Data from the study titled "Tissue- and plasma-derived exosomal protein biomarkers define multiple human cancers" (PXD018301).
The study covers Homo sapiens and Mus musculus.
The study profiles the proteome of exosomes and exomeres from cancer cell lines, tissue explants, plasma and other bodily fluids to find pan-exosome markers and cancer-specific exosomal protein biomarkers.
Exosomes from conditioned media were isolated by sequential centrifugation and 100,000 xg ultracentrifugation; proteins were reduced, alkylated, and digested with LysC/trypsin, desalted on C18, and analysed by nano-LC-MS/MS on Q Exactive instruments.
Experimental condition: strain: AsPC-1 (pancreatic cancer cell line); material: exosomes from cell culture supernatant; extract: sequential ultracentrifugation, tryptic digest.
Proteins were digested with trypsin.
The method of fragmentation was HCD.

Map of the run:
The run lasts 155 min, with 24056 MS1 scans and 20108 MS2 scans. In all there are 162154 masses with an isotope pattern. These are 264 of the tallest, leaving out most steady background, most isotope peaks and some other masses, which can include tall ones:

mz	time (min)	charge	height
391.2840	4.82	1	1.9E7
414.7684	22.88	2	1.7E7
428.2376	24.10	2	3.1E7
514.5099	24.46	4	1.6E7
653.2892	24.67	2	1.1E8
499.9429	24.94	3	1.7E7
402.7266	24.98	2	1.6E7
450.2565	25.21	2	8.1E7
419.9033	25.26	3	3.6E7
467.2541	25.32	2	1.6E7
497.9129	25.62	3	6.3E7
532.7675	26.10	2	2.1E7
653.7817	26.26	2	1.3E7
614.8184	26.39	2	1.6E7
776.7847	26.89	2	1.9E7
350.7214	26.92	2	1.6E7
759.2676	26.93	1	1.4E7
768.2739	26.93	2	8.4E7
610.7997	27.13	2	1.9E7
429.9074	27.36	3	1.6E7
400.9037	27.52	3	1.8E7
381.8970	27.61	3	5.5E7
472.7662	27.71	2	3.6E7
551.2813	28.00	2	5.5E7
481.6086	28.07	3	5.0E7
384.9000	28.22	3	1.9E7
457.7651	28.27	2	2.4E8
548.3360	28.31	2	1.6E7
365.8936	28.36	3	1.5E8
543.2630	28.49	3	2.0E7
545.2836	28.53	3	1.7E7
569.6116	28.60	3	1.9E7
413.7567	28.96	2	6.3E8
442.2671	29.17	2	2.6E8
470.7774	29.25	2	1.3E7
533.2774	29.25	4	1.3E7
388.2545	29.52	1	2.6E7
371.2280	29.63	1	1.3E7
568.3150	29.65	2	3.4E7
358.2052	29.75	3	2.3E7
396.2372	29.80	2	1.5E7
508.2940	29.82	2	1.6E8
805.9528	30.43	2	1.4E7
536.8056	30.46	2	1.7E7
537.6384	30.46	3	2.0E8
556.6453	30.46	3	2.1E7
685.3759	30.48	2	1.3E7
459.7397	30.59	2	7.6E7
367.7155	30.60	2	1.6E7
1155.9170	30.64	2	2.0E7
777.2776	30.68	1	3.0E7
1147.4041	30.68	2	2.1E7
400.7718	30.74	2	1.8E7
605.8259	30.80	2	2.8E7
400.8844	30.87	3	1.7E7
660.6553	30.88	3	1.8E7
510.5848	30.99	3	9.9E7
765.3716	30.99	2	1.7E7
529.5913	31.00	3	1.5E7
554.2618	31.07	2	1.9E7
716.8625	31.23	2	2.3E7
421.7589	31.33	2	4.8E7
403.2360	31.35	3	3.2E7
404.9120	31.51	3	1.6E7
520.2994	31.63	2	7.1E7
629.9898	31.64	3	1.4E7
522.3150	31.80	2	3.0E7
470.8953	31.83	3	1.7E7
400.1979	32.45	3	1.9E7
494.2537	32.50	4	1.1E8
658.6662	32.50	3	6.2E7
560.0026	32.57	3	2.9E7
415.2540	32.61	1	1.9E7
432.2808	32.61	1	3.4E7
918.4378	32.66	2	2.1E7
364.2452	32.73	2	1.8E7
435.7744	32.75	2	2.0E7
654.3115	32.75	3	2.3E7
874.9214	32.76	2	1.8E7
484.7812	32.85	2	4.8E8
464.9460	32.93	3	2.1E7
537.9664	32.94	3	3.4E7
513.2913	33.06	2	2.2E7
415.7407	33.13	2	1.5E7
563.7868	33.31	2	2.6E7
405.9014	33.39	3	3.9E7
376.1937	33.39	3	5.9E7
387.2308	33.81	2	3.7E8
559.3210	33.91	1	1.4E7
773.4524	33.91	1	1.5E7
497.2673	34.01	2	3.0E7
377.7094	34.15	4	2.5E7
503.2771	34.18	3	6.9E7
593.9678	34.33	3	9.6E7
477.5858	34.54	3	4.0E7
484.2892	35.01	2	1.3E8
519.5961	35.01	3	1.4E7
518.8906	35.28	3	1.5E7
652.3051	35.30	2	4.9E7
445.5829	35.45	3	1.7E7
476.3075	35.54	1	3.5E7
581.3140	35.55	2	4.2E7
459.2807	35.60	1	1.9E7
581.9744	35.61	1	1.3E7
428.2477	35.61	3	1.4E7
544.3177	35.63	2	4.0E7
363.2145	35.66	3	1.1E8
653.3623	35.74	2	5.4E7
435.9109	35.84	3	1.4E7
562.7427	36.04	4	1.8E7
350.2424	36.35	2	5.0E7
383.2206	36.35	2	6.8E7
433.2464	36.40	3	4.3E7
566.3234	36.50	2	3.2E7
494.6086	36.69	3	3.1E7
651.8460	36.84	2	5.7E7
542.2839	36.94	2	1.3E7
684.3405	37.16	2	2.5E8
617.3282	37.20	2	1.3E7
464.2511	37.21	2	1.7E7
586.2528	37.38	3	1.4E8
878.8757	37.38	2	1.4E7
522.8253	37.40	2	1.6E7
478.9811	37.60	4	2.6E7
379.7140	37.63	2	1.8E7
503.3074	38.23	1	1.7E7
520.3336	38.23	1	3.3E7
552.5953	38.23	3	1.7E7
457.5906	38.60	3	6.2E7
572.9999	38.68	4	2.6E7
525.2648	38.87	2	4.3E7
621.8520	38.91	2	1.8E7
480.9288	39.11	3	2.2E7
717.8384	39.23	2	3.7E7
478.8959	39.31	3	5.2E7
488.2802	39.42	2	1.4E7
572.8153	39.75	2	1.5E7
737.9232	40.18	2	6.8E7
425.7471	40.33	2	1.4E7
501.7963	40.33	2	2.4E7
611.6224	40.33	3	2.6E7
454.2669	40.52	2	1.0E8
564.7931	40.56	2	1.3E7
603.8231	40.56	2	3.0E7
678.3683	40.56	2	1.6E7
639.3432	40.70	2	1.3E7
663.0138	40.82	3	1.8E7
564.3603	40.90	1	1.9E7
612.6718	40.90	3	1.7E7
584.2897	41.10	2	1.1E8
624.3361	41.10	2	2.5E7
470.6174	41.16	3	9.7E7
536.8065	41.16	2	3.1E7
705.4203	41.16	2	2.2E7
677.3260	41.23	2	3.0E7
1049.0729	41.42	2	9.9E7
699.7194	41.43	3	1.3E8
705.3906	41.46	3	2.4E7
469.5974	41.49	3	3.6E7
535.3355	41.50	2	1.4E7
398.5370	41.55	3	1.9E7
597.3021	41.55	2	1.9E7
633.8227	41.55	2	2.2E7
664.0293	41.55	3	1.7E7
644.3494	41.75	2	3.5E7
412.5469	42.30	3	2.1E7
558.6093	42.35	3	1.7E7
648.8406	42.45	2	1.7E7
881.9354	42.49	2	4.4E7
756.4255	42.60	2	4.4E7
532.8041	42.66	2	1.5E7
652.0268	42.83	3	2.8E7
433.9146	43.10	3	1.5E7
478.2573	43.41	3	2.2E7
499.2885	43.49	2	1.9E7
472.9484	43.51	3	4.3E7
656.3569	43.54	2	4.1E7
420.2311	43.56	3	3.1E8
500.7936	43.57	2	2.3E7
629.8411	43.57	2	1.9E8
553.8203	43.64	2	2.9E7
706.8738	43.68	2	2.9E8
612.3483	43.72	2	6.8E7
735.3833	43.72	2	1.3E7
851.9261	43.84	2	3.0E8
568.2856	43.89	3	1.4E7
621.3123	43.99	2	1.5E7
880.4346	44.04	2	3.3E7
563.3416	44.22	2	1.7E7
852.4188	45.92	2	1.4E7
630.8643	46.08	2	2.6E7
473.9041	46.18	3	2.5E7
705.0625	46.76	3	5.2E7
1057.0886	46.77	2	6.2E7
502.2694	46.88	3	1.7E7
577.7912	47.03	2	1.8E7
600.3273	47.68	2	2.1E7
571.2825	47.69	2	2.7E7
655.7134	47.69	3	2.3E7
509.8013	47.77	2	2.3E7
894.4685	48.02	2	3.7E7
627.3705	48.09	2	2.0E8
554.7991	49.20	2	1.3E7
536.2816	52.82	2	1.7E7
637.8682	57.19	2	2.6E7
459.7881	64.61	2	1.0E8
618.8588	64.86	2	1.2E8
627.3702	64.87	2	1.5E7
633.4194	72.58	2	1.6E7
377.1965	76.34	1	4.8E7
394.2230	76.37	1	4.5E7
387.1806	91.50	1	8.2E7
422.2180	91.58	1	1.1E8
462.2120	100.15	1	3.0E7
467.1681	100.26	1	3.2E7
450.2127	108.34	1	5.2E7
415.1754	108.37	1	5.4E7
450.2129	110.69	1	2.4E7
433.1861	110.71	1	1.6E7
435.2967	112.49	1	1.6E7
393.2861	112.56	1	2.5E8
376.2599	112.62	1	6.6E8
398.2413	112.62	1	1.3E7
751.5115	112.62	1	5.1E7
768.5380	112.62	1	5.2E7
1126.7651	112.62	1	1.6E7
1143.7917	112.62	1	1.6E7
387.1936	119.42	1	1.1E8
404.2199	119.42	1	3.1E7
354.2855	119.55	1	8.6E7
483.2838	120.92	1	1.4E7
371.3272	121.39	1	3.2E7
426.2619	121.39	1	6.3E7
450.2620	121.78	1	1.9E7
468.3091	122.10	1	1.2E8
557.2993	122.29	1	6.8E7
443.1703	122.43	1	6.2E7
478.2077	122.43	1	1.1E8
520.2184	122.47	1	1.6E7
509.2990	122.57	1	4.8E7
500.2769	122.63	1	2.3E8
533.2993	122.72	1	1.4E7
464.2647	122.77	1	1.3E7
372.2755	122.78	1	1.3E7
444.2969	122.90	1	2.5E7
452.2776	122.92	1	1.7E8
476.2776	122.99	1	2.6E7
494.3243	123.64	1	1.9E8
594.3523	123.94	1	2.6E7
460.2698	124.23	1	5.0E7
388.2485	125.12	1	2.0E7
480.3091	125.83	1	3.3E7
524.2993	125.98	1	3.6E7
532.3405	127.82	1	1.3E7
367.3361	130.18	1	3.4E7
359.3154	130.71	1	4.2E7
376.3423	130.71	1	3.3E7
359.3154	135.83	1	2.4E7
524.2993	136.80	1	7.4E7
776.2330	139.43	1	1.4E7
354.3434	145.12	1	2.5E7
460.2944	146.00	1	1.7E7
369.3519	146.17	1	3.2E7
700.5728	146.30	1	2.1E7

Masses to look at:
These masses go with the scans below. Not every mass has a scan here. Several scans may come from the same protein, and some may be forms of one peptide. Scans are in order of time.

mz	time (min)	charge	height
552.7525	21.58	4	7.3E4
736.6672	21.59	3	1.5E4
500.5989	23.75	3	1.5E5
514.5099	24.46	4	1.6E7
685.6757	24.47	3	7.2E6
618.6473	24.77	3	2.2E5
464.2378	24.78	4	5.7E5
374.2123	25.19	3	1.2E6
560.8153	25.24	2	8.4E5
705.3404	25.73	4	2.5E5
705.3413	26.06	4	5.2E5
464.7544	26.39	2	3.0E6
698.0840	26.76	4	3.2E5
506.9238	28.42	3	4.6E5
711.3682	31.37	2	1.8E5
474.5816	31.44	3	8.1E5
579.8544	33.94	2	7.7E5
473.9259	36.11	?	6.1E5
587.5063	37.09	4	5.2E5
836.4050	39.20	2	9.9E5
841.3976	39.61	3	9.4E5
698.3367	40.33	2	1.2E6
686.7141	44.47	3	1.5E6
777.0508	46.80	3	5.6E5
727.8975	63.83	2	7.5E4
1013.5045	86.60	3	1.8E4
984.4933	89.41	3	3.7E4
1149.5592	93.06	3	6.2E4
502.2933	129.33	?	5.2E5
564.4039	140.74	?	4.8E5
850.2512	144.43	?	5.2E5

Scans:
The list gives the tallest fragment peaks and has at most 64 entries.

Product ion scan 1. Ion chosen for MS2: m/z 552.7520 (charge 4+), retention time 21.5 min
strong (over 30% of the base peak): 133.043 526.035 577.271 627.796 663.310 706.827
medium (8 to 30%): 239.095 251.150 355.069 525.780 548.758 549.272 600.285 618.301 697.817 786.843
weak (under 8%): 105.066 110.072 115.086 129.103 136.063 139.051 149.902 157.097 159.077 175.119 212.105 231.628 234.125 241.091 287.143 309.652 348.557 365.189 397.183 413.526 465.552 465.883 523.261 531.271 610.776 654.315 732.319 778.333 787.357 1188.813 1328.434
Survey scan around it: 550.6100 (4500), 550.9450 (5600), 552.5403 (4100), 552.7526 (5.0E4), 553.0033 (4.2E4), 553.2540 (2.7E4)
Call: LHGGPSSC[Carbamidomethyl]SATGTNRSDQYGR
Match probability: 0.99
Source protein: Protease 1 (P15636, Achromobacter lyticus), a common contaminant
Marked peaks: 175.119 is y1, 523.261 is y4, 548.758 is y9++, 577.271 is y10++, 627.796 is y11++, 663.310 is y12++, 706.827 is y13++, 786.843 is y14++, 251.150 is b2, 365.189 is b4, 231.628 is b5++, 549.272 is b6, 654.315 is y12-H2O++, 697.817 is y13-H2O++, 531.271 is b6-H2O, 618.301 is b7-H2O, 309.652 is b7-H2O++, 778.333 is b8-H2O, 159.077 is int SA, 212.105 is int GGP, 110.072 is imm H, 133.043 is imm C(cam)

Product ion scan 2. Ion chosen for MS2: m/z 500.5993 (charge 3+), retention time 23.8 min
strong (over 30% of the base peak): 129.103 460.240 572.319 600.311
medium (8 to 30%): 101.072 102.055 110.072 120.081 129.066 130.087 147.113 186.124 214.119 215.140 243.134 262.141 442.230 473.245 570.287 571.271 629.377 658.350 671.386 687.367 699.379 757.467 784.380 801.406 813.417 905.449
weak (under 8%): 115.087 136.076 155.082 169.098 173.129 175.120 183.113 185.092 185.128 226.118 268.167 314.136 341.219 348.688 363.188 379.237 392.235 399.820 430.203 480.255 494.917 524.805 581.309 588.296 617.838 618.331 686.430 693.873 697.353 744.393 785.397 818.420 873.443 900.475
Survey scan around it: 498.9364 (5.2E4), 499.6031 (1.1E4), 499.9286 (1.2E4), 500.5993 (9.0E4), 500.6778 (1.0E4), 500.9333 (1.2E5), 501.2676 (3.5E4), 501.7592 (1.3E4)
Call: RSEGAVVNVQPTDK
Match probability: 0.99
Source protein: Immunoglobulin superfamily member 3 (IGSF3, O75054, Homo sapiens)
Marked peaks: 147.113 is y1, 262.141 is y2, 363.188 is y3, 460.240 is y4, 588.296 is y5, 687.367 is y6, 801.406 is y7, 900.475 is y8, 430.203 is b4, 600.311 is b6, 699.379 is b7, 813.417 is b8, 129.103 is y1-H2O, 130.087 is y1-NH3, 442.230 is y4-H2O, 570.287 is y5-H2O, 571.271 is y5-NH3, 784.380 is y7-NH3, 572.319 is a6, 671.386 is a7, 494.917 is p-NH3+++, 129.066 is int GA, 186.124 is int VN-CO, 214.119 is int VN, 226.118 is int QP, 314.136 is int PTD, 101.072 is imm Q, 102.055 is imm E

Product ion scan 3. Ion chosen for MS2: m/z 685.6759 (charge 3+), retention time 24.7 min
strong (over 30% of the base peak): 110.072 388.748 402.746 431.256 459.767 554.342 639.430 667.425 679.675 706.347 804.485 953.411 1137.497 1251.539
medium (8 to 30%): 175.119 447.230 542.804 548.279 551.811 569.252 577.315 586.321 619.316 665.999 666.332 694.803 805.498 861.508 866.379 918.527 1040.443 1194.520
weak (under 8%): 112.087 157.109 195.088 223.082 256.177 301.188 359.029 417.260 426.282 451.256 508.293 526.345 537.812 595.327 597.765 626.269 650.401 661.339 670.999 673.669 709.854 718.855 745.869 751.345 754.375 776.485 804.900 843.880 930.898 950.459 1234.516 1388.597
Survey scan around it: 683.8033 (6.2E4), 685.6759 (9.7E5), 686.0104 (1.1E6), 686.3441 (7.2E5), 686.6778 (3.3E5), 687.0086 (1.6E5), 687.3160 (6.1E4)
Call: RVLGQLHGGPSSC[Carbamidomethyl]SATGTNR
Match probability: 0.99
Source protein: Protease 1 (P15636, Achromobacter lyticus), a common contaminant
Marked peaks: 175.119 is y1, 447.230 is y4, 548.279 is y5, 619.316 is y6, 706.347 is y7, 866.379 is y8, 953.411 is y9, 1040.443 is y10, 1137.497 is y11, 569.252 is y11++, 1194.520 is y12, 597.765 is y12++, 1251.539 is y13, 626.269 is y13++, 1388.597 is y14, 694.803 is y14++, 751.345 is y15++, 843.880 is y17++, 256.177 is b2, 426.282 is b4, 554.342 is b5, 667.425 is b6, 804.485 is b7, 402.746 is b7++, 861.508 is b8, 431.256 is b8++, 918.527 is b9, 459.767 is b9++, 508.293 is b10++, 551.811 is b11++, 595.327 is b12++, 718.855 is b14++, 754.375 is b15++, 804.900 is b16++, 157.109 is y1-H2O, 1234.516 is y13-NH3, 650.401 is b6-NH3, 451.256 is b9-NH3++, 542.804 is b11-H2O++, 586.321 is b12-H2O++, 666.332 is b13-H2O++, 709.854 is b14-H2O++, 745.869 is b15-NH3++, 526.345 is a5, 639.430 is a6, 776.485 is a7, 679.675 is p-H2O+++, 195.088 is int HG, 110.072 is imm H, 112.087 is imm R-NH3

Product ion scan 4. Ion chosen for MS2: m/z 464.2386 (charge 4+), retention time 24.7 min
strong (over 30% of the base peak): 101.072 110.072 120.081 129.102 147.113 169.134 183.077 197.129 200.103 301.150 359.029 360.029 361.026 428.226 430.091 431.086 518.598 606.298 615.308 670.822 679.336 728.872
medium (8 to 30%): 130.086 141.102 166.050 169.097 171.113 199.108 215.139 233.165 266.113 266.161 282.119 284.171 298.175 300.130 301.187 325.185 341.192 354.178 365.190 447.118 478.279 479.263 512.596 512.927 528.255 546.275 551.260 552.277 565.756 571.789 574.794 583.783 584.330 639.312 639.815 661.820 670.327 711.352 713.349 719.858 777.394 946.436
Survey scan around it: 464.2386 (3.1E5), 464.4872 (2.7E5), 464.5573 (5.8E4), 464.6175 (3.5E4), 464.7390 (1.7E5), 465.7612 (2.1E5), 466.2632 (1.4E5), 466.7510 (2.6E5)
Call: AQTPVQSC[Carbamidomethyl]RLEGVSGHK
Match probability: 0.99
Source protein: Endoglin (Eng, Q63961, Mus musculus)
Marked peaks: 147.113 is y1, 284.171 is y2, 341.192 is y3, 428.226 is y4, 713.349 is y7, 571.789 is y10++, 615.308 is y11++, 679.336 is y12++, 728.872 is y13++, 777.394 is y14++, 518.598 is y14+++, 552.277 is y15+++, 200.103 is b2, 301.150 is b3, 129.102 is y1-H2O, 130.086 is y1-NH3, 266.161 is y2-H2O, 606.298 is y11-H2O++, 670.327 is y12-H2O++, 670.822 is y12-NH3++, 719.858 is y13-H2O++, 183.077 is b2-NH3, 479.263 is b5-H2O, 169.134 is int PV-CO, 171.113 is int TP-CO, 197.129 is int PV, 199.108 is int TP, 282.119 is int SGH, 298.175 is int TPV, 325.185 is int PVQ, 101.072 is imm Q, 110.072 is imm H

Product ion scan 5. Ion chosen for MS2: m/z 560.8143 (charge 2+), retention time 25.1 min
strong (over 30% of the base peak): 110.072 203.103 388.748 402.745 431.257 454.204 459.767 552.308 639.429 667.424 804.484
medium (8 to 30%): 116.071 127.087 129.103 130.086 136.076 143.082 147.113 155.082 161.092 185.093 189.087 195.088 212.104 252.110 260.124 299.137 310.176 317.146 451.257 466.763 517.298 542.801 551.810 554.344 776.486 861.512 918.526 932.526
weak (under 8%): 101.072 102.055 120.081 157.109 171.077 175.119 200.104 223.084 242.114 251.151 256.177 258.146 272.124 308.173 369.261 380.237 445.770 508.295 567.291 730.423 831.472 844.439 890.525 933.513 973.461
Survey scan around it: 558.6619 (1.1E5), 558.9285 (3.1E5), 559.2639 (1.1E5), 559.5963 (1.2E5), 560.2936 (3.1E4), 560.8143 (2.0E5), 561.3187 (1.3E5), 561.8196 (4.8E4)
Compared with scan 3, this peptide measures about 934.39 Da lighter. Recurring here: that scan's b6, b7, b7++, b8, b8++, b9, b9++ and b10++. Shifted by that mass: scan 3's y11 to 203.103 (y2 here), y12 to 260.124 (y3 here), y13 to 317.146 (y4 here), y14 to 454.204 (y5 here).
Call: RVLGQLHGGPS
Match probability: 0.99
Source protein: Protease 1 (P15636, Achromobacter lyticus), a common contaminant
Marked peaks: 203.103 is y2, 260.124 is y3, 317.146 is y4, 454.204 is y5, 567.291 is y6, 256.177 is b2, 369.261 is b3, 554.344 is b5, 667.424 is b6, 804.484 is b7, 402.745 is b7++, 861.512 is b8, 431.257 is b8++, 918.526 is b9, 459.767 is b9++, 508.295 is b10++, 185.093 is y2-H2O, 242.114 is y3-H2O, 299.137 is y4-H2O, 451.257 is b9-NH3++, 639.429 is a6, 776.486 is a7, 551.810 is p-H2O++, 127.087 is int GP-CO, 155.082 is int GP, 195.088 is int HG, 212.104 is int GGP, 251.151 is int LH, 252.110 is int HGG, 308.173 is int LHG, 101.072 is imm Q, 110.072 is imm H, 552.308 is p-H2O++ isotope

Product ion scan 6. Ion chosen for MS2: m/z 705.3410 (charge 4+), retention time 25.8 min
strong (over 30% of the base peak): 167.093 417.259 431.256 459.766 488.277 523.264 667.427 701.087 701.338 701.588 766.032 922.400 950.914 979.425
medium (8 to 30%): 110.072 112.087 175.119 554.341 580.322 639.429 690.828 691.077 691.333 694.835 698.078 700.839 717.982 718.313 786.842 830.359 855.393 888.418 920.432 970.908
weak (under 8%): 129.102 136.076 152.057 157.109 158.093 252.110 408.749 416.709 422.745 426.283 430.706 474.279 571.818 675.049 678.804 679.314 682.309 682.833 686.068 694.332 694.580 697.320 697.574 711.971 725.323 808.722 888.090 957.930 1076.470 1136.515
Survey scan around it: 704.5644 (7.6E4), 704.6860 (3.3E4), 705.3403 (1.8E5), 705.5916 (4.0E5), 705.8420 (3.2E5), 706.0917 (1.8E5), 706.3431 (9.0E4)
Relative to scan 1, this peptide measures about 610.36 Da heavier. The peaks in common include that scan's y1, y4 and y14++.
Call: RVLGQLH[Carbamidomethyl]GGPSSC[Carbamidomethyl]SATGTNRSDQYGR
Match probability: 0.90
Source protein: Protease 1 (P15636, Achromobacter lyticus), a common contaminant
Marked peaks: 175.119 is y1, 523.264 is y4, 725.323 is y6, 786.842 is y14++, 830.359 is y15++, 922.400 is y17++, 950.914 is y18++, 979.425 is y19++, 1076.470 is y20++, 717.982 is y20+++, 888.090 is y25+++, 426.283 is b4, 554.341 is b5, 667.427 is b6, 431.256 is b7++, 459.766 is b8++, 488.277 is b9++, 580.322 is b11++, 766.032 is b22+++, 808.722 is b23+++, 157.109 is y1-H2O, 158.093 is y1-NH3, 1136.515 is y10-NH3, 970.908 is y19-NH3++, 422.745 is b7-NH3++, 639.429 is a6, 700.839 is p-H2O++++, 701.087 is p-NH3++++, 252.110 is int H[Carbamidomethyl]G, 110.072 is imm H, 112.087 is imm R-NH3, 136.076 is imm Y, 701.338 is p-NH3++++ isotope, 701.588 is p-NH3++++ 2nd isotope, 718.313 is y20+++ isotope, 888.418 is y25+++ isotope

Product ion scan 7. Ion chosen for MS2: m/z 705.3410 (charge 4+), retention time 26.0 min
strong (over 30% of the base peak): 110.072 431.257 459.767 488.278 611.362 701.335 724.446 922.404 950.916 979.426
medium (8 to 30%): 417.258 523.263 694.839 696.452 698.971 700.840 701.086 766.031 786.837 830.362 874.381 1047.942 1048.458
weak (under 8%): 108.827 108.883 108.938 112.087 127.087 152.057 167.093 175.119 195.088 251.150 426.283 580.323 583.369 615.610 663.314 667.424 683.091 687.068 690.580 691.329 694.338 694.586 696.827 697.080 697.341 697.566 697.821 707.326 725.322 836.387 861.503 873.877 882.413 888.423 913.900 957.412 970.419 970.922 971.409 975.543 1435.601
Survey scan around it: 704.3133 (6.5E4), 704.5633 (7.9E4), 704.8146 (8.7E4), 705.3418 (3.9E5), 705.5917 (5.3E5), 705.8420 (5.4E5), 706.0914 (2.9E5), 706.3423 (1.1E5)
The same precursor as scan 6 and at about the same time. A modification may sit on another residue here, which would move the fragments between the two sites. Shared peaks include scan 6's b22+++, y1, y4, y6, y15++, y17++, y18++ and y19++.
Call: [Carbamidomethyl]-RVLGQLHGGPSSC[Carbamidomethyl]SATGTNRSDQYGR
Match probability: 0.60
Runners-up: something else, probability 0.40
Source protein: Protease 1 (P15636, Achromobacter lyticus), a common contaminant, if the peptide is right
Marked peaks: 175.119 is y1, 523.263 is y4, 725.322 is y6, 663.314 is y12++, 830.362 is y15++, 873.877 is y16++, 922.404 is y17++, 950.916 is y18++, 979.426 is y19++, 698.971 is y20+++, 426.283 is b3, 611.362 is b5, 724.446 is b6, 861.503 is b7, 431.257 is b7++, 459.767 is b8++, 975.543 is b9, 488.278 is b9++, 580.323 is b11++, 766.031 is b22+++, 697.821 is y13-H2O++, 970.419 is y19-H2O++, 583.369 is a5, 696.452 is a6, 700.840 is p-H2O++++, 701.086 is p-NH3++++, 167.093 is int HG-CO, 195.088 is int HG, 251.150 is int LH, 110.072 is imm H, 112.087 is imm R-NH3, 701.335 is p-NH3++++ isotope, 874.381 is y16++ isotope, 970.922 is y19-H2O++ isotope

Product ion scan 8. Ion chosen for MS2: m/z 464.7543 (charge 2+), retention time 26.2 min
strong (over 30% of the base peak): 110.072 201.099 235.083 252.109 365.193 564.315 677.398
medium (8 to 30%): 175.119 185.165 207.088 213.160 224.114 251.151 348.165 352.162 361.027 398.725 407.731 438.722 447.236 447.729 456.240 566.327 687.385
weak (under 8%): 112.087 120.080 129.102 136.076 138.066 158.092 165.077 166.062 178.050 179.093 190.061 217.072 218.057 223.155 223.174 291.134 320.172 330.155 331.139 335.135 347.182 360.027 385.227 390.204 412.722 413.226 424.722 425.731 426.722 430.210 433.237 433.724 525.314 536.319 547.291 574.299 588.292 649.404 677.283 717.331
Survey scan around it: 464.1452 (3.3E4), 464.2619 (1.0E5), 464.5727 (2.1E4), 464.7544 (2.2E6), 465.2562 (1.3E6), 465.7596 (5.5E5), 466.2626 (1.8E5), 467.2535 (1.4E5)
Call: NHLEFLR
Match probability: 0.90
Source protein: E3 ubiquitin-protein ligase HUWE1 (HUWE1, Q7Z6Z7, Homo sapiens)
Marked peaks: 175.119 is y1, 564.315 is y4, 677.398 is y5, 407.731 is y6++, 252.109 is b2, 365.193 is b3, 158.092 is y1-NH3, 547.291 is y4-NH3, 398.725 is y6-H2O++, 235.083 is b2-NH3, 347.182 is b3-H2O, 348.165 is b3-NH3, 224.114 is a2, 456.240 is p-NH3++, 223.155 is int HL-CO, 251.151 is int HL, 390.204 is int LEF, 110.072 is imm H, 112.087 is imm R-NH3, 120.080 is imm F

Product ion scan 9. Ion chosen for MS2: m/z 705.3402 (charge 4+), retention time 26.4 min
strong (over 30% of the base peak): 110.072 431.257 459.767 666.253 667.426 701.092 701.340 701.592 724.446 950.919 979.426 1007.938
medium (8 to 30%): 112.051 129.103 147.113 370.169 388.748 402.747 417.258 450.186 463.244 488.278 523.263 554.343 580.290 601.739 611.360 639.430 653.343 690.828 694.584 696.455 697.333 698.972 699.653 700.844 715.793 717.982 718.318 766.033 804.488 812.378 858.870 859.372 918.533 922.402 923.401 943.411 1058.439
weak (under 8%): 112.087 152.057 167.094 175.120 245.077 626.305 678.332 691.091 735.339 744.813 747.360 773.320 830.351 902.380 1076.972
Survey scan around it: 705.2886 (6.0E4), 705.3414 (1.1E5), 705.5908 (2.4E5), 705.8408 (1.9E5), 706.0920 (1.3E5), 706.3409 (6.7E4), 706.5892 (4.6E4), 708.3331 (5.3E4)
Call: RVLGQLHGGPSSC[Carbamidomethyl]SATGTNRSD[Carbamidomethyl]QYGR
Match probability: 0.30
Runners-up: something else, probability 0.70
Source protein: Protease 1 (P15636, Achromobacter lyticus), a common contaminant, if the peptide is right
Marked peaks: 175.120 is y1, 523.263 is y4, 735.339 is y13++, 858.870 is y15++, 902.380 is y16++, 950.919 is y17++, 979.426 is y18++, 1007.938 is y19++, 717.982 is y20+++, 554.343 is b5, 667.426 is b6, 804.488 is b7, 402.747 is b7++, 431.257 is b8++, 918.533 is b9, 459.767 is b9++, 766.033 is b22+++, 639.430 is a6, 700.844 is p-H2O++++, 701.092 is p-NH3++++, 110.072 is imm H, 112.087 is imm R-NH3, 701.340 is p-NH3++++ isotope, 701.592 is p-NH3++++ 2nd isotope, 718.318 is y20+++ isotope, 859.372 is y15++ isotope

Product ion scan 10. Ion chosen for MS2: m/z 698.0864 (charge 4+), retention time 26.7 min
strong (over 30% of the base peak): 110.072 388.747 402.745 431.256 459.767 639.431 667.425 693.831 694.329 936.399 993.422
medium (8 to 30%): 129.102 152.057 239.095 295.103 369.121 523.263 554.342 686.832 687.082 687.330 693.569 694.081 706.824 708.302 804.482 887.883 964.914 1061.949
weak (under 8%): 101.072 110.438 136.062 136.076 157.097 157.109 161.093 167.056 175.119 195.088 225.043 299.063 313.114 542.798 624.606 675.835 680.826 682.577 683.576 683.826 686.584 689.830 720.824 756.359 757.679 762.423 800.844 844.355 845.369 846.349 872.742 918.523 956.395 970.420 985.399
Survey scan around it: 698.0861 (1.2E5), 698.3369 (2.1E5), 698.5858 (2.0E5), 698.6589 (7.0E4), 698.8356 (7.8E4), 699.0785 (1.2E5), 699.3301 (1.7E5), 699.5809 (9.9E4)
Call: RVLGQLHGGPSSC[Carbamidomethyl]S[Formyl]ATGTNRSDQYGR
Match probability: 0.10
Runners-up: RVLGQLHGGPSSC[Carbamidomethyl]SATGTNRS[Formyl]DQYGR, probability 0.10; RVLGQLHGGPSSC[Carbamidomethyl]SAT[Formyl]GTNRSDQYGR, probability 0.05; RVLGQLHGGPSSC[Carbamidomethyl]SATGT[Formyl]NRSDQYGR, probability 0.05; something else, probability 0.70
Source protein: Protease 1 (P15636, Achromobacter lyticus), a common contaminant, if the peptide is right
Marked peaks, taking the likeliest candidate: 175.119 is y1, 523.263 is y4, 720.824 is y13++, 800.844 is y14++, 844.355 is y15++, 887.883 is y16++, 936.399 is y17++, 624.606 is y17+++, 964.914 is y18++, 993.422 is y19++, 1061.949 is y20++, 708.302 is y20+++, 554.342 is b5, 667.425 is b6, 804.482 is b7, 402.745 is b7++, 431.256 is b8++, 918.523 is b9, 459.767 is b9++, 756.359 is b22+++, 157.109 is y1-H2O, 956.395 is y18-NH3++, 542.798 is b11-H2O++, 639.431 is a6, 693.831 is p-NH3++++, 195.088 is int HG, 101.072 is imm Q, 110.072 is imm H, 136.076 is imm Y, 694.081 is p-NH3++++ isotope, 694.329 is p-NH3++++ 2nd isotope

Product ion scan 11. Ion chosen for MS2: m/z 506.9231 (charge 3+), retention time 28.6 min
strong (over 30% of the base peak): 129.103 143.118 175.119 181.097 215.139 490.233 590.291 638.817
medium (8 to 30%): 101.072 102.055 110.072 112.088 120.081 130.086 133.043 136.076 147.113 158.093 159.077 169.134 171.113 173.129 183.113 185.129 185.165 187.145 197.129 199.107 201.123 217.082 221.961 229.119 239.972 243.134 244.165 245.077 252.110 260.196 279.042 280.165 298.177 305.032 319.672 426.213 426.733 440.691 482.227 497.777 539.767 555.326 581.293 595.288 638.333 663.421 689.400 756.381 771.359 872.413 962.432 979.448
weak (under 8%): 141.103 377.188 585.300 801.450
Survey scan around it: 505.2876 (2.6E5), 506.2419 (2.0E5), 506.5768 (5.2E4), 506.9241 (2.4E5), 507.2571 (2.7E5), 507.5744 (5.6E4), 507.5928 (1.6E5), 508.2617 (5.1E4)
Call: LEPTVPEDSGRYR
Match probability: 0.99
Source protein: Basement membrane-specific heparan sulfate proteoglycan core protein (Hspg2, Q05793, Mus musculus)
Marked peaks: 175.119 is y1, 638.333 is y5, 319.672 is y5++, 377.188 is y6++, 490.233 is y8++, 539.767 is y9++, 590.291 is y10++, 638.817 is y11++, 426.213 is y11+++, 243.134 is b2, 158.093 is y1-NH3, 962.432 is y8-NH3, 215.139 is a2, 280.165 is int PTV-H2O, 298.177 is int PTV, 102.055 is imm E, 112.088 is imm R-NH3, 136.076 is imm Y

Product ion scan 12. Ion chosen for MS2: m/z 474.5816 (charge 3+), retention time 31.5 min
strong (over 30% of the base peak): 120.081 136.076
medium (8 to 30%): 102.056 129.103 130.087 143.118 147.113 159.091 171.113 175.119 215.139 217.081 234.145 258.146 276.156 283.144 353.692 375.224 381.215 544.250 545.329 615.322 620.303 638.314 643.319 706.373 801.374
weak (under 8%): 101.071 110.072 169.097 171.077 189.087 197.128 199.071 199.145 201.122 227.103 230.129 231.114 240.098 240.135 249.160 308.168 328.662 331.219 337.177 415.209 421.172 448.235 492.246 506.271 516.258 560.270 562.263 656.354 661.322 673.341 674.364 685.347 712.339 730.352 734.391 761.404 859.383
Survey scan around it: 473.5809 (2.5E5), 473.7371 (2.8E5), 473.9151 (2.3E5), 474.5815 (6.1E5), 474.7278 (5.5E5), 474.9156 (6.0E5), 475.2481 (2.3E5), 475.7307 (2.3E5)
Call: EFREVSEAVVEK
Match probability: 0.99
Source protein: Basement membrane-specific heparan sulfate proteoglycan core protein (Hspg2, Q05793, Mus musculus)
Marked peaks: 147.113 is y1, 276.156 is y2, 375.224 is y3, 545.329 is y5, 761.404 is y7, 562.263 is b4, 638.314 is b11++, 129.103 is y1-H2O, 130.087 is y1-NH3, 258.146 is y2-H2O, 415.209 is b3-H2O, 544.250 is b4-H2O, 643.319 is b5-H2O, 730.352 is b6-H2O, 102.056 is a1, 143.118 is int AV-CO, 171.113 is int AV, 189.087 is int SE-CO, 199.071 is int SE-H2O, 199.145 is int VV, 217.081 is int SE, 120.081 is imm F

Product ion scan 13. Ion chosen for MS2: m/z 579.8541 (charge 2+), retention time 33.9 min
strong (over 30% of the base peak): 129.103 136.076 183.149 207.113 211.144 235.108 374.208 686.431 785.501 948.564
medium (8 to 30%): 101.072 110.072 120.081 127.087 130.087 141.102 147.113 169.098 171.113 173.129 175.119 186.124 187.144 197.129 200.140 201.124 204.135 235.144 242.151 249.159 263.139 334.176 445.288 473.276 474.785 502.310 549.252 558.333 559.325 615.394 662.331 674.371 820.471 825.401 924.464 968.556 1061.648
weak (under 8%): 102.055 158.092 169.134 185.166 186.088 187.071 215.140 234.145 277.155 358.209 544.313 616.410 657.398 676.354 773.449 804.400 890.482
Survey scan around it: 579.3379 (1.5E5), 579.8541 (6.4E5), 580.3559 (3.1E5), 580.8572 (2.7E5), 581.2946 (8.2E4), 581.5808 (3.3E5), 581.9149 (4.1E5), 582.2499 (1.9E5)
Call: PLYVALAQRK
Match probability: 0.99
Source protein: Polyadenylate-binding protein 1 (PABPC1, P11940, Homo sapiens) (or a close relative)
Marked peaks: 147.113 is y1, 502.310 is y4, 615.394 is y5, 686.431 is y6, 785.501 is y7, 948.564 is y8, 474.785 is y8++, 1061.648 is y9, 211.144 is b2, 374.208 is b3, 473.276 is b4, 544.313 is b5, 657.398 is b6, 129.103 is y1-H2O, 130.087 is y1-NH3, 183.149 is a2, 171.113 is int VA, 235.144 is int YV-CO, 249.159 is int LY-CO, 263.139 is int YV, 277.155 is int LY, 334.176 is int YVA, 101.072 is imm Q, 136.076 is imm Y

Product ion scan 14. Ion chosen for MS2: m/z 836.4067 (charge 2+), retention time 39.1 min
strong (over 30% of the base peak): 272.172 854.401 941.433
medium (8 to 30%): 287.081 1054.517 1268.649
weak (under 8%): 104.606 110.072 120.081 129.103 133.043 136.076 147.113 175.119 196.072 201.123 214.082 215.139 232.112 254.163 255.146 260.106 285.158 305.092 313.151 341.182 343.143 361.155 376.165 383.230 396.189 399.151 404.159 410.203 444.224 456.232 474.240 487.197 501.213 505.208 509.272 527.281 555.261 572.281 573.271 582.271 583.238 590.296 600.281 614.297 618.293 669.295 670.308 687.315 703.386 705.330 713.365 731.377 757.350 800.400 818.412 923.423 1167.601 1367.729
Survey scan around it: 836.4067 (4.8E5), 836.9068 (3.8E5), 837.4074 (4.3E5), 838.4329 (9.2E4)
Call: GSC[Carbamidomethyl]VTLLSPSPEGDPR
Match probability: 0.99
Source protein: Endoglin (Eng, Q63961, Mus musculus)
Marked peaks: 175.119 is y1, 272.172 is y2, 444.224 is y4, 757.350 is y7, 854.401 is y8, 941.433 is y9, 1054.517 is y10, 1167.601 is y11, 1268.649 is y12, 1367.729 is y13, 305.092 is b3, 404.159 is b4, 505.208 is b5, 618.293 is b6, 731.377 is b7, 818.412 is b8, 254.163 is y2-H2O, 255.146 is y2-NH3, 923.423 is y9-H2O, 287.081 is b3-H2O, 487.197 is b5-H2O, 600.281 is b6-H2O, 713.365 is b7-H2O, 800.400 is b8-H2O, 376.165 is a4, 590.296 is a6, 703.386 is a7, 201.123 is int VT, 215.139 is int TL, 232.112 is int C[Carbamidomethyl]V-CO, 260.106 is int C[Carbamidomethyl]V, 343.143 is int C[Carbamidomethyl]VT-H2O, 361.155 is int C[Carbamidomethyl]VT, 399.151 is int PEGD, 474.240 is int C[Carbamidomethyl]VTL, 583.238 is int PSPEGD, 133.043 is imm C(cam)

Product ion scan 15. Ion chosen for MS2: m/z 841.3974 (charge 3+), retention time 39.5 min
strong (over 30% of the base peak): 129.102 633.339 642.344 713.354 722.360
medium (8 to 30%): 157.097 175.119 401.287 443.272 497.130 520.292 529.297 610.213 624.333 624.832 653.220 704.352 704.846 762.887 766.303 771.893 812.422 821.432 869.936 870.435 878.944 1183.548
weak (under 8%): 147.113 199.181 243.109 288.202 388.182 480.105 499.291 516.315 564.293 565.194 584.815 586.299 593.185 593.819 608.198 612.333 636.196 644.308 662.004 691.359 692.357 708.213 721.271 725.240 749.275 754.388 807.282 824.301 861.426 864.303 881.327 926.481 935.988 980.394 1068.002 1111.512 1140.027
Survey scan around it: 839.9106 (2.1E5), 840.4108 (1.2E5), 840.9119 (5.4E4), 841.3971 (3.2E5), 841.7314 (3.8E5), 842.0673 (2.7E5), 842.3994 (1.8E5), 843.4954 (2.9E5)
Call: GVSGSC[Trioxidation]NIDVVC[Carbamidomethyl]PEGDGRRDIIR
Match probability: 0.90
Source protein: Protease 1 (P15636, Achromobacter lyticus), a common contaminant
Marked peaks: 175.119 is y1, 288.202 is y2, 401.287 is y3, 516.315 is y4, 443.272 is y7++, 529.297 is y9++, 593.819 is y10++, 642.344 is y11++, 722.360 is y12++, 771.893 is y13++, 821.432 is y14++, 878.944 is y15++, 1068.002 is y18++, 1111.512 is y19++, 1140.027 is y20++, 1183.548 is y21++, 157.097 is b2, 388.182 is b5, 653.220 is b7, 766.303 is b8, 881.327 is b9, 980.394 is b10, 499.291 is y4-NH3, 520.292 is y9-H2O++, 584.815 is y10-H2O++, 633.339 is y11-H2O++, 713.354 is y12-H2O++, 762.887 is y13-H2O++, 812.422 is y14-H2O++, 869.936 is y15-H2O++, 870.435 is y15-NH3++, 926.481 is y16-H2O++, 636.196 is b7-NH3, 749.275 is b8-NH3, 864.303 is b9-NH3, 129.102 is a2

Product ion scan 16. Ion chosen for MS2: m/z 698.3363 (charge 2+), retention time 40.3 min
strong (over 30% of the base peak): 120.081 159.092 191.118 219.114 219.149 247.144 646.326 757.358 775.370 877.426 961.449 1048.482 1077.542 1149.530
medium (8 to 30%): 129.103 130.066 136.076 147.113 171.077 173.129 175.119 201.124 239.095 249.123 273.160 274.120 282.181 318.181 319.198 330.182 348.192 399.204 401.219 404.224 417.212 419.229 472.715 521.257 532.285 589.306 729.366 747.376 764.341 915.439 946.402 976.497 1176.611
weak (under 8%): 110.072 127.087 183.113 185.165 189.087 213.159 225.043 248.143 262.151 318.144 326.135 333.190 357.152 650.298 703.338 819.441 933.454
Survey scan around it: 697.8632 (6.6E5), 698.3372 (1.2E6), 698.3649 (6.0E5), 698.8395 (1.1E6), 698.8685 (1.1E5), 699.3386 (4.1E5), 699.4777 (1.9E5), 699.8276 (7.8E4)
Call: VFTSWT[Formyl]GGGAAASR
Match probability: 0.85
Runners-up: something else, probability 0.15
Source protein: Protease 1 (P15636, Achromobacter lyticus), a common contaminant
Marked peaks: 175.119 is y1, 262.151 is y2, 333.190 is y3, 404.224 is y4, 532.285 is y6, 589.306 is y7, 646.326 is y8, 775.370 is y9, 961.449 is y10, 1048.482 is y11, 1149.530 is y12, 247.144 is b2, 348.192 is b3, 757.358 is y9-H2O, 472.715 is y10-NH3++, 330.182 is b3-H2O, 417.212 is b4-H2O, 219.149 is a2, 171.077 is int TS-H2O, 189.087 is int TS, 249.123 is int FT, 274.120 is int SW, 120.081 is imm F, 159.092 is imm W

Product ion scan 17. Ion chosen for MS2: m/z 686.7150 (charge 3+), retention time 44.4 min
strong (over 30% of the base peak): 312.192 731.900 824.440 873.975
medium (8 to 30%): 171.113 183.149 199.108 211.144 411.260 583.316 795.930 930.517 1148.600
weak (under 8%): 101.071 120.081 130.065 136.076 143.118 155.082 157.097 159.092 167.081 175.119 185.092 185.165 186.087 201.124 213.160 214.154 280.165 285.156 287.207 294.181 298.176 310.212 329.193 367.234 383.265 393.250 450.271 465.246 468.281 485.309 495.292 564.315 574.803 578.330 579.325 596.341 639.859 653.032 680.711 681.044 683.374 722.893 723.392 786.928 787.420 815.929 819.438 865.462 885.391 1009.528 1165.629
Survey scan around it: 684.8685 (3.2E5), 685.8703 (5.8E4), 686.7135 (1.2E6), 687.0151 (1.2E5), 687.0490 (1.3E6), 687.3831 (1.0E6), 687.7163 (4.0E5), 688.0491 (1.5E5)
Call: TPIVGQPSIPGGPVRLC[Carbamidomethyl]PGR
Match probability: 0.99
Source protein: Alpha-2-HS-glycoprotein (AHSG, P12763, Bos taurus), a common contaminant
Marked peaks: 175.119 is y1, 329.193 is y3, 1165.629 is y11, 583.316 is y11++, 639.859 is y12++, 683.374 is y13++, 731.900 is y14++, 795.930 is y15++, 824.440 is y16++, 873.975 is y17++, 930.517 is y18++, 653.032 is y19+++, 199.108 is b2, 312.192 is b3, 411.260 is b4, 468.281 is b5, 596.341 is b6, 1148.600 is y11-NH3, 574.803 is y11-NH3++, 722.893 is y14-H2O++, 723.392 is y14-NH3++, 786.928 is y15-H2O++, 787.420 is y15-NH3++, 815.929 is y16-NH3++, 294.181 is b3-H2O, 393.250 is b4-H2O, 450.271 is b5-H2O, 578.330 is b6-H2O, 171.113 is a2, 383.265 is a4, 680.711 is p-H2O+++, 681.044 is p-NH3+++, 155.082 is int PG, 157.097 is int VG, 167.081 is int PS-H2O, 183.149 is int PI-CO, 185.092 is int PS, 185.165 is int IV-CO, 186.087 is int GQ, 201.124 is int SI, 211.144 is int PI, 213.160 is int IV, 280.165 is int PSI-H2O, 285.156 is int VGQ, 298.176 is int PSI, 310.212 is int PIV, 367.234 is int PIVG, 495.292 is int PIVGQ, 101.071 is imm Q

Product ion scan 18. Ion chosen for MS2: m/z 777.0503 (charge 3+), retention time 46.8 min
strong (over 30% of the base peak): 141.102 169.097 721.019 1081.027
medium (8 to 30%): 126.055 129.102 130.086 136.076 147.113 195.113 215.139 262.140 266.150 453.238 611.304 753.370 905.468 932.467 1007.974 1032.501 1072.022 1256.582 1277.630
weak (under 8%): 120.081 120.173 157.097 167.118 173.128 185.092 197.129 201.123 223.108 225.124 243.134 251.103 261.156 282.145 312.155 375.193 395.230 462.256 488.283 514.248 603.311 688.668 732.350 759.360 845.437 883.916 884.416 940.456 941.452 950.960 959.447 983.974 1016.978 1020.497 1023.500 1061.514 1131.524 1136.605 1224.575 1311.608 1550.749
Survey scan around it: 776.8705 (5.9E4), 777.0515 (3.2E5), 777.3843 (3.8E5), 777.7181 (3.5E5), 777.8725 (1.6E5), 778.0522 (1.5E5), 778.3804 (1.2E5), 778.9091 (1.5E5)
Call: APPPSLTDC[Carbamidomethyl]IGTVDSRAESIDK
Match probability: 0.99
Source protein: Charged multivesicular body protein 5 (CHMP5, Q9NZZ3, Homo sapiens)
Marked peaks: 147.113 is y1, 262.140 is y2, 462.256 is y4, 905.468 is y8, 453.238 is y8++, 1020.497 is y9, 1277.630 is y12, 1550.749 is y14, 883.916 is y16++, 940.456 is y17++, 983.974 is y18++, 1032.501 is y19++, 688.668 is y19+++, 1081.027 is y20++, 721.019 is y20+++, 753.370 is y21+++, 169.097 is b2, 266.150 is b3, 129.102 is y1-H2O, 130.086 is y1-NH3, 1023.500 is y19-H2O++, 1072.022 is y20-H2O++, 141.102 is a2, 157.097 is int PS-CO, 167.118 is int PP-CO, 173.128 is int SL-CO, 185.092 is int PS, 195.113 is int PP, 197.129 is int LT-H2O, 201.123 is int SL, 215.139 is int LT, 282.145 is int PPS, 395.230 is int PPSL, 514.248 is int PSLTD, 611.304 is int PPSLTD, 884.416 is y16++ isotope

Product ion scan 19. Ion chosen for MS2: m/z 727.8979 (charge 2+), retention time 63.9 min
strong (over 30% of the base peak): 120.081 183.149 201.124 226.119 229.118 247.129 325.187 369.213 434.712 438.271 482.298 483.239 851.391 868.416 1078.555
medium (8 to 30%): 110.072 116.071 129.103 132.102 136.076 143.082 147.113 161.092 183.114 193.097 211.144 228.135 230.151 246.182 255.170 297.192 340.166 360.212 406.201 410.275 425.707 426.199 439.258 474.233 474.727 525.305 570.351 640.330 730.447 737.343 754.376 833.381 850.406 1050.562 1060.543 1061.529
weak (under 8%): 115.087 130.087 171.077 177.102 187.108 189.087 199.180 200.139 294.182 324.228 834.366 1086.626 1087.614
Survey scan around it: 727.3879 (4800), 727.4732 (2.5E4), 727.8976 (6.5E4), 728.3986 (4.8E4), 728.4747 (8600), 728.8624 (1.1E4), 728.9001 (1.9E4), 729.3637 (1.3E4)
Call: unknown

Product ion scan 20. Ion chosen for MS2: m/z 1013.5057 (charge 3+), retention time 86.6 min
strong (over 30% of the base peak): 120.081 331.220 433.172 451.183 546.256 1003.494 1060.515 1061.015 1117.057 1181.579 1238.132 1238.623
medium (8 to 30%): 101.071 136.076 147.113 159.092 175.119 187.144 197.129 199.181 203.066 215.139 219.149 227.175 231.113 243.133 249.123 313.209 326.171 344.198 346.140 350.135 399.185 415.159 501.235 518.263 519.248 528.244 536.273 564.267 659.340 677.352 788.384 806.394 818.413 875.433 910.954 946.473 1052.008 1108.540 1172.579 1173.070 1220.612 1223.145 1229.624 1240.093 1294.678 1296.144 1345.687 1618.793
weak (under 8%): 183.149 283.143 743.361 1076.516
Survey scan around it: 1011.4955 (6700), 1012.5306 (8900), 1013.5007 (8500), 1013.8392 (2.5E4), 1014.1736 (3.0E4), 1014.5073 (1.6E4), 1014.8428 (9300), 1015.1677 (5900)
Call: SDFTLLELNNAANPAFNLFWAGWDRR
Match probability: 0.99
Source protein: Protease 1 (P15636, Achromobacter lyticus), a common contaminant
Marked peaks: 175.119 is y1, 331.220 is y2, 946.473 is y7, 818.413 is y13++, 875.433 is y14++, 910.954 is y15++, 1003.494 is y17++, 1060.515 is y18++, 1117.057 is y19++, 1181.579 is y20++, 1238.132 is y21++, 203.066 is b2, 350.135 is b3, 451.183 is b4, 564.267 is b5, 677.352 is b6, 806.394 is b7, 313.209 is y2-H2O, 743.361 is y6-NH3, 1076.516 is y8-NH3, 1618.793 is y13-NH3, 1052.008 is y18-NH3++, 1108.540 is y19-NH3++, 1172.579 is y20-H2O++, 1173.070 is y20-NH3++, 433.172 is b4-H2O, 546.256 is b5-H2O, 659.340 is b6-H2O, 788.384 is b7-H2O, 536.273 is a5, 187.144 is int TL-CO, 197.129 is int TL-H2O, 199.181 is int LL-CO, 215.139 is int TL, 227.175 is int LL, 231.113 is int FT-H2O, 243.133 is int LE, 249.123 is int FT, 283.143 is int ANP, 120.081 is imm F, 159.092 is imm W, 1061.015 is y18++ isotope, 1238.623 is y21++ isotope

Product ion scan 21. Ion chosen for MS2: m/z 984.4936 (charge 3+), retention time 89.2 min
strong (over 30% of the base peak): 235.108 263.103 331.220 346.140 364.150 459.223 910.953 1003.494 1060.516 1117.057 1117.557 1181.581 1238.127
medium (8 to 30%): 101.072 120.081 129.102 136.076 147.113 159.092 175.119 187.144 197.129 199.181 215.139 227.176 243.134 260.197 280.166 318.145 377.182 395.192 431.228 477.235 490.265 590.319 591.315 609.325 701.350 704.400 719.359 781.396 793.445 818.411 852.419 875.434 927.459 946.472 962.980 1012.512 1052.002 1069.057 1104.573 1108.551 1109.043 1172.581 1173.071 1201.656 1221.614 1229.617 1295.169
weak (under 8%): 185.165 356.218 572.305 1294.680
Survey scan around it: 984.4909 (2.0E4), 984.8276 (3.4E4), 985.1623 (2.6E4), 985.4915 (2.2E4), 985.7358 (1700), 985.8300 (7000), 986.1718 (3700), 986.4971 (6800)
Compared with scan 20, this peptide measures about 87.04 Da lighter. Shared peaks include that scan's y2, y13++, y14++, y15++, y17++, y19++, y20++ and y21++. Shifted by that mass: scan 20's b3 to 263.103 (b2 here), b4 to 364.150 (b3 here), b5 to 477.235 (b4 here), b6 to 590.319 (b5 here), b7 to 719.359 (b6 here).
Call: DFTLLELNNAANPAFNLFWAGWDRR
Match probability: 0.98
Source protein: Protease 1 (P15636, Achromobacter lyticus), a common contaminant
Marked peaks: 175.119 is y1, 331.220 is y2, 818.411 is y13++, 875.434 is y14++, 910.953 is y15++, 1003.494 is y17++, 1117.057 is y19++, 1181.581 is y20++, 1238.127 is y21++, 263.103 is b2, 364.150 is b3, 477.235 is b4, 590.319 is b5, 719.359 is b6, 1052.002 is y18-NH3++, 1108.551 is y19-NH3++, 1172.581 is y20-H2O++, 1173.071 is y20-NH3++, 1229.617 is y21-NH3++, 346.140 is b3-H2O, 459.223 is b4-H2O, 572.305 is b5-H2O, 701.350 is b6-H2O, 235.108 is a2, 187.144 is int TL-CO, 197.129 is int TL-H2O, 199.181 is int LL-CO, 215.139 is int TL, 227.176 is int LL, 243.134 is int LE, 356.218 is int LLE, 120.081 is imm F, 159.092 is imm W, 1117.557 is y19++ isotope

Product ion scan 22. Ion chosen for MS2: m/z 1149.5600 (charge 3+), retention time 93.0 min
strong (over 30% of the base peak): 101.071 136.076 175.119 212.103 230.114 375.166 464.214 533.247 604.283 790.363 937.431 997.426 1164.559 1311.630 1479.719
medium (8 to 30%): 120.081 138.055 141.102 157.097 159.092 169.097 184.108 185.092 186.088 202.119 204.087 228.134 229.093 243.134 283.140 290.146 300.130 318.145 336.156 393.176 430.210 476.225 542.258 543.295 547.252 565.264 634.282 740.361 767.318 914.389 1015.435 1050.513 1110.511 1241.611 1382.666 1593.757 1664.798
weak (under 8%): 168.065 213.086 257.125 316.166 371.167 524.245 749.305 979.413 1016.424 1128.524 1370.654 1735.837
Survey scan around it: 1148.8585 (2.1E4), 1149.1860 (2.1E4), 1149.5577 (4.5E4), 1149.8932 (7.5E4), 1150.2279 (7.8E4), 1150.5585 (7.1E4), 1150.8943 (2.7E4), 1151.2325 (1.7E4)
Call: [Carbamidomethyl]-ATYATSDFTLLELNNAANPAFNLFWAGWDR
Match probability: 0.75
Runners-up: something else, probability 0.25
Source protein: Protease 1 (P15636, Achromobacter lyticus), a common contaminant, if the peptide is right
Marked peaks: 175.119 is y1, 290.146 is y2, 476.225 is y3, 533.247 is y4, 604.283 is y5, 790.363 is y6, 937.431 is y7, 1050.513 is y8, 1164.559 is y9, 1311.630 is y10, 1382.666 is y11, 1479.719 is y12, 740.361 is y12++, 1593.757 is y13, 1664.798 is y14, 1735.837 is y15, 230.114 is b2, 393.176 is b3, 464.214 is b4, 565.264 is b5, 767.318 is b7, 914.389 is b8, 1015.435 is b9, 1128.524 is b10, 1241.611 is b11, 1370.654 is b12, 212.103 is b2-H2O, 375.166 is b3-H2O, 547.252 is b5-H2O, 634.282 is b6-H2O, 749.305 is b7-H2O, 997.426 is b9-H2O, 1110.511 is b10-H2O, 101.071 is a1, 202.119 is a2, 141.102 is int PA-CO, 169.097 is int PA, 186.088 is int NA, 228.134 is int LN, 229.093 is int NN, 243.134 is int LE, 257.125 is int NAA, 283.140 is int ANP, 300.130 is int NNA, 316.166 is int PAF, 318.145 is int TYA-H2O, 336.156 is int TYA, 371.167 is int NNAA, 430.210 is int NPAF, 543.295 is int PAFNL, 120.081 is imm F, 136.076 is imm Y, 159.092 is imm W

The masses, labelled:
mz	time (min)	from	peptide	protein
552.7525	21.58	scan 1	LHGGPSSC[Carbamidomethyl]SATGTNRSDQYGR	Protease 1 (P15636) of Achromobacter lyticus, a contaminant
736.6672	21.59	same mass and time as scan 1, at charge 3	LHGGPSSC[Carbamidomethyl]SATGTNRSDQYGR	Protease 1 (P15636) of Achromobacter lyticus, a contaminant
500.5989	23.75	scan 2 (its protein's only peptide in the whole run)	RSEGAVVNVQPTDK	IGSF3 (rests on one peptide)
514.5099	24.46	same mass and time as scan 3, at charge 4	RVLGQLHGGPSSC[Carbamidomethyl]SATGTNR	Protease 1 (P15636) of Achromobacter lyticus, a contaminant
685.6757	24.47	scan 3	RVLGQLHGGPSSC[Carbamidomethyl]SATGTNR	Protease 1 (P15636) of Achromobacter lyticus, a contaminant
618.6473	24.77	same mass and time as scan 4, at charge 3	AQTPVQSC[Carbamidomethyl]RLEGVSGHK	Eng
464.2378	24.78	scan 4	AQTPVQSC[Carbamidomethyl]RLEGVSGHK	Eng
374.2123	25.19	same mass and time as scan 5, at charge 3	RVLGQLHGGPS	Protease 1 (P15636) of Achromobacter lyticus, a contaminant
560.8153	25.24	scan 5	RVLGQLHGGPS	Protease 1 (P15636) of Achromobacter lyticus, a contaminant
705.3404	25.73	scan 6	RVLGQLH[Carbamidomethyl]GGPSSC[Carbamidomethyl]SATGTNRSDQYGR	Protease 1 (P15636) of Achromobacter lyticus, a contaminant
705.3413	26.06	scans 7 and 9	[Carbamidomethyl]-RVLGQLHGGPSSC[Carbamidomethyl]SATGTNRSDQYGR (uncertain)	Protease 1 (P15636) of Achromobacter lyticus, a contaminant, if the peptide is right
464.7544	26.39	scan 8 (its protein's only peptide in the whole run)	NHLEFLR	HUWE1 (rests on one peptide)
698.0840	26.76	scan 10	RVLGQLHGGPSSC[Carbamidomethyl]S[Formyl]ATGTNRSDQYGR (only a guess)	Protease 1 (P15636) of Achromobacter lyticus, a contaminant, if the peptide is right
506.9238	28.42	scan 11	LEPTVPEDSGRYR	Hspg2
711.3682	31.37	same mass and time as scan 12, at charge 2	EFREVSEAVVEK	Hspg2
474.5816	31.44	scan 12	EFREVSEAVVEK	Hspg2
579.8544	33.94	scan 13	PLYVALAQRK	PABPC1 (or a close relative)
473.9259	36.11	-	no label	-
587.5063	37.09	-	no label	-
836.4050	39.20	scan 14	GSC[Carbamidomethyl]VTLLSPSPEGDPR	Eng
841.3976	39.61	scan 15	GVSGSC[Trioxidation]NIDVVC[Carbamidomethyl]PEGDGRRDIIR	Protease 1 (P15636) of Achromobacter lyticus, a contaminant
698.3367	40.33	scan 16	VFTSWT[Formyl]GGGAAASR	Protease 1 (P15636) of Achromobacter lyticus, a contaminant
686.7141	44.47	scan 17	TPIVGQPSIPGGPVRLC[Carbamidomethyl]PGR	AHSG of Bos taurus, a contaminant
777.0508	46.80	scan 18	APPPSLTDC[Carbamidomethyl]IGTVDSRAESIDK	CHMP5
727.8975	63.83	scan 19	no label	-
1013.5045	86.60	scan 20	SDFTLLELNNAANPAFNLFWAGWDRR	Protease 1 (P15636) of Achromobacter lyticus, a contaminant
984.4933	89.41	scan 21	DFTLLELNNAANPAFNLFWAGWDRR	Protease 1 (P15636) of Achromobacter lyticus, a contaminant
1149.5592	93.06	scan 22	[Carbamidomethyl]-ATYATSDFTLLELNNAANPAFNLFWAGWDR (uncertain)	Protease 1 (P15636) of Achromobacter lyticus, a contaminant, if the peptide is right
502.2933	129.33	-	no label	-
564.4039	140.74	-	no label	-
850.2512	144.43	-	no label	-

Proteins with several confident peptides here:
- Scans 1, 3, 5, 6, 15, 16, 20 and 21: 8 peptides of Protease 1 (P15636, Achromobacter lyticus), a common contaminant. These scans cover residues 206-228, 317-342 and 409-448 of its 653 residues. Scans 7, 9, 10 and 22 may belong here too.
- Scans 4 and 14: 2 peptides of Endoglin (Eng, Q63961, Mus musculus). These scans cover residues 202-218 and 514-529 of its 653 residues.
- Scans 11 and 12: 2 peptides of Basement membrane-specific heparan sulfate proteoglycan core protein (Hspg2, Q05793, Mus musculus). These scans cover residues 107-118 and 2673-2685 of its 3707 residues.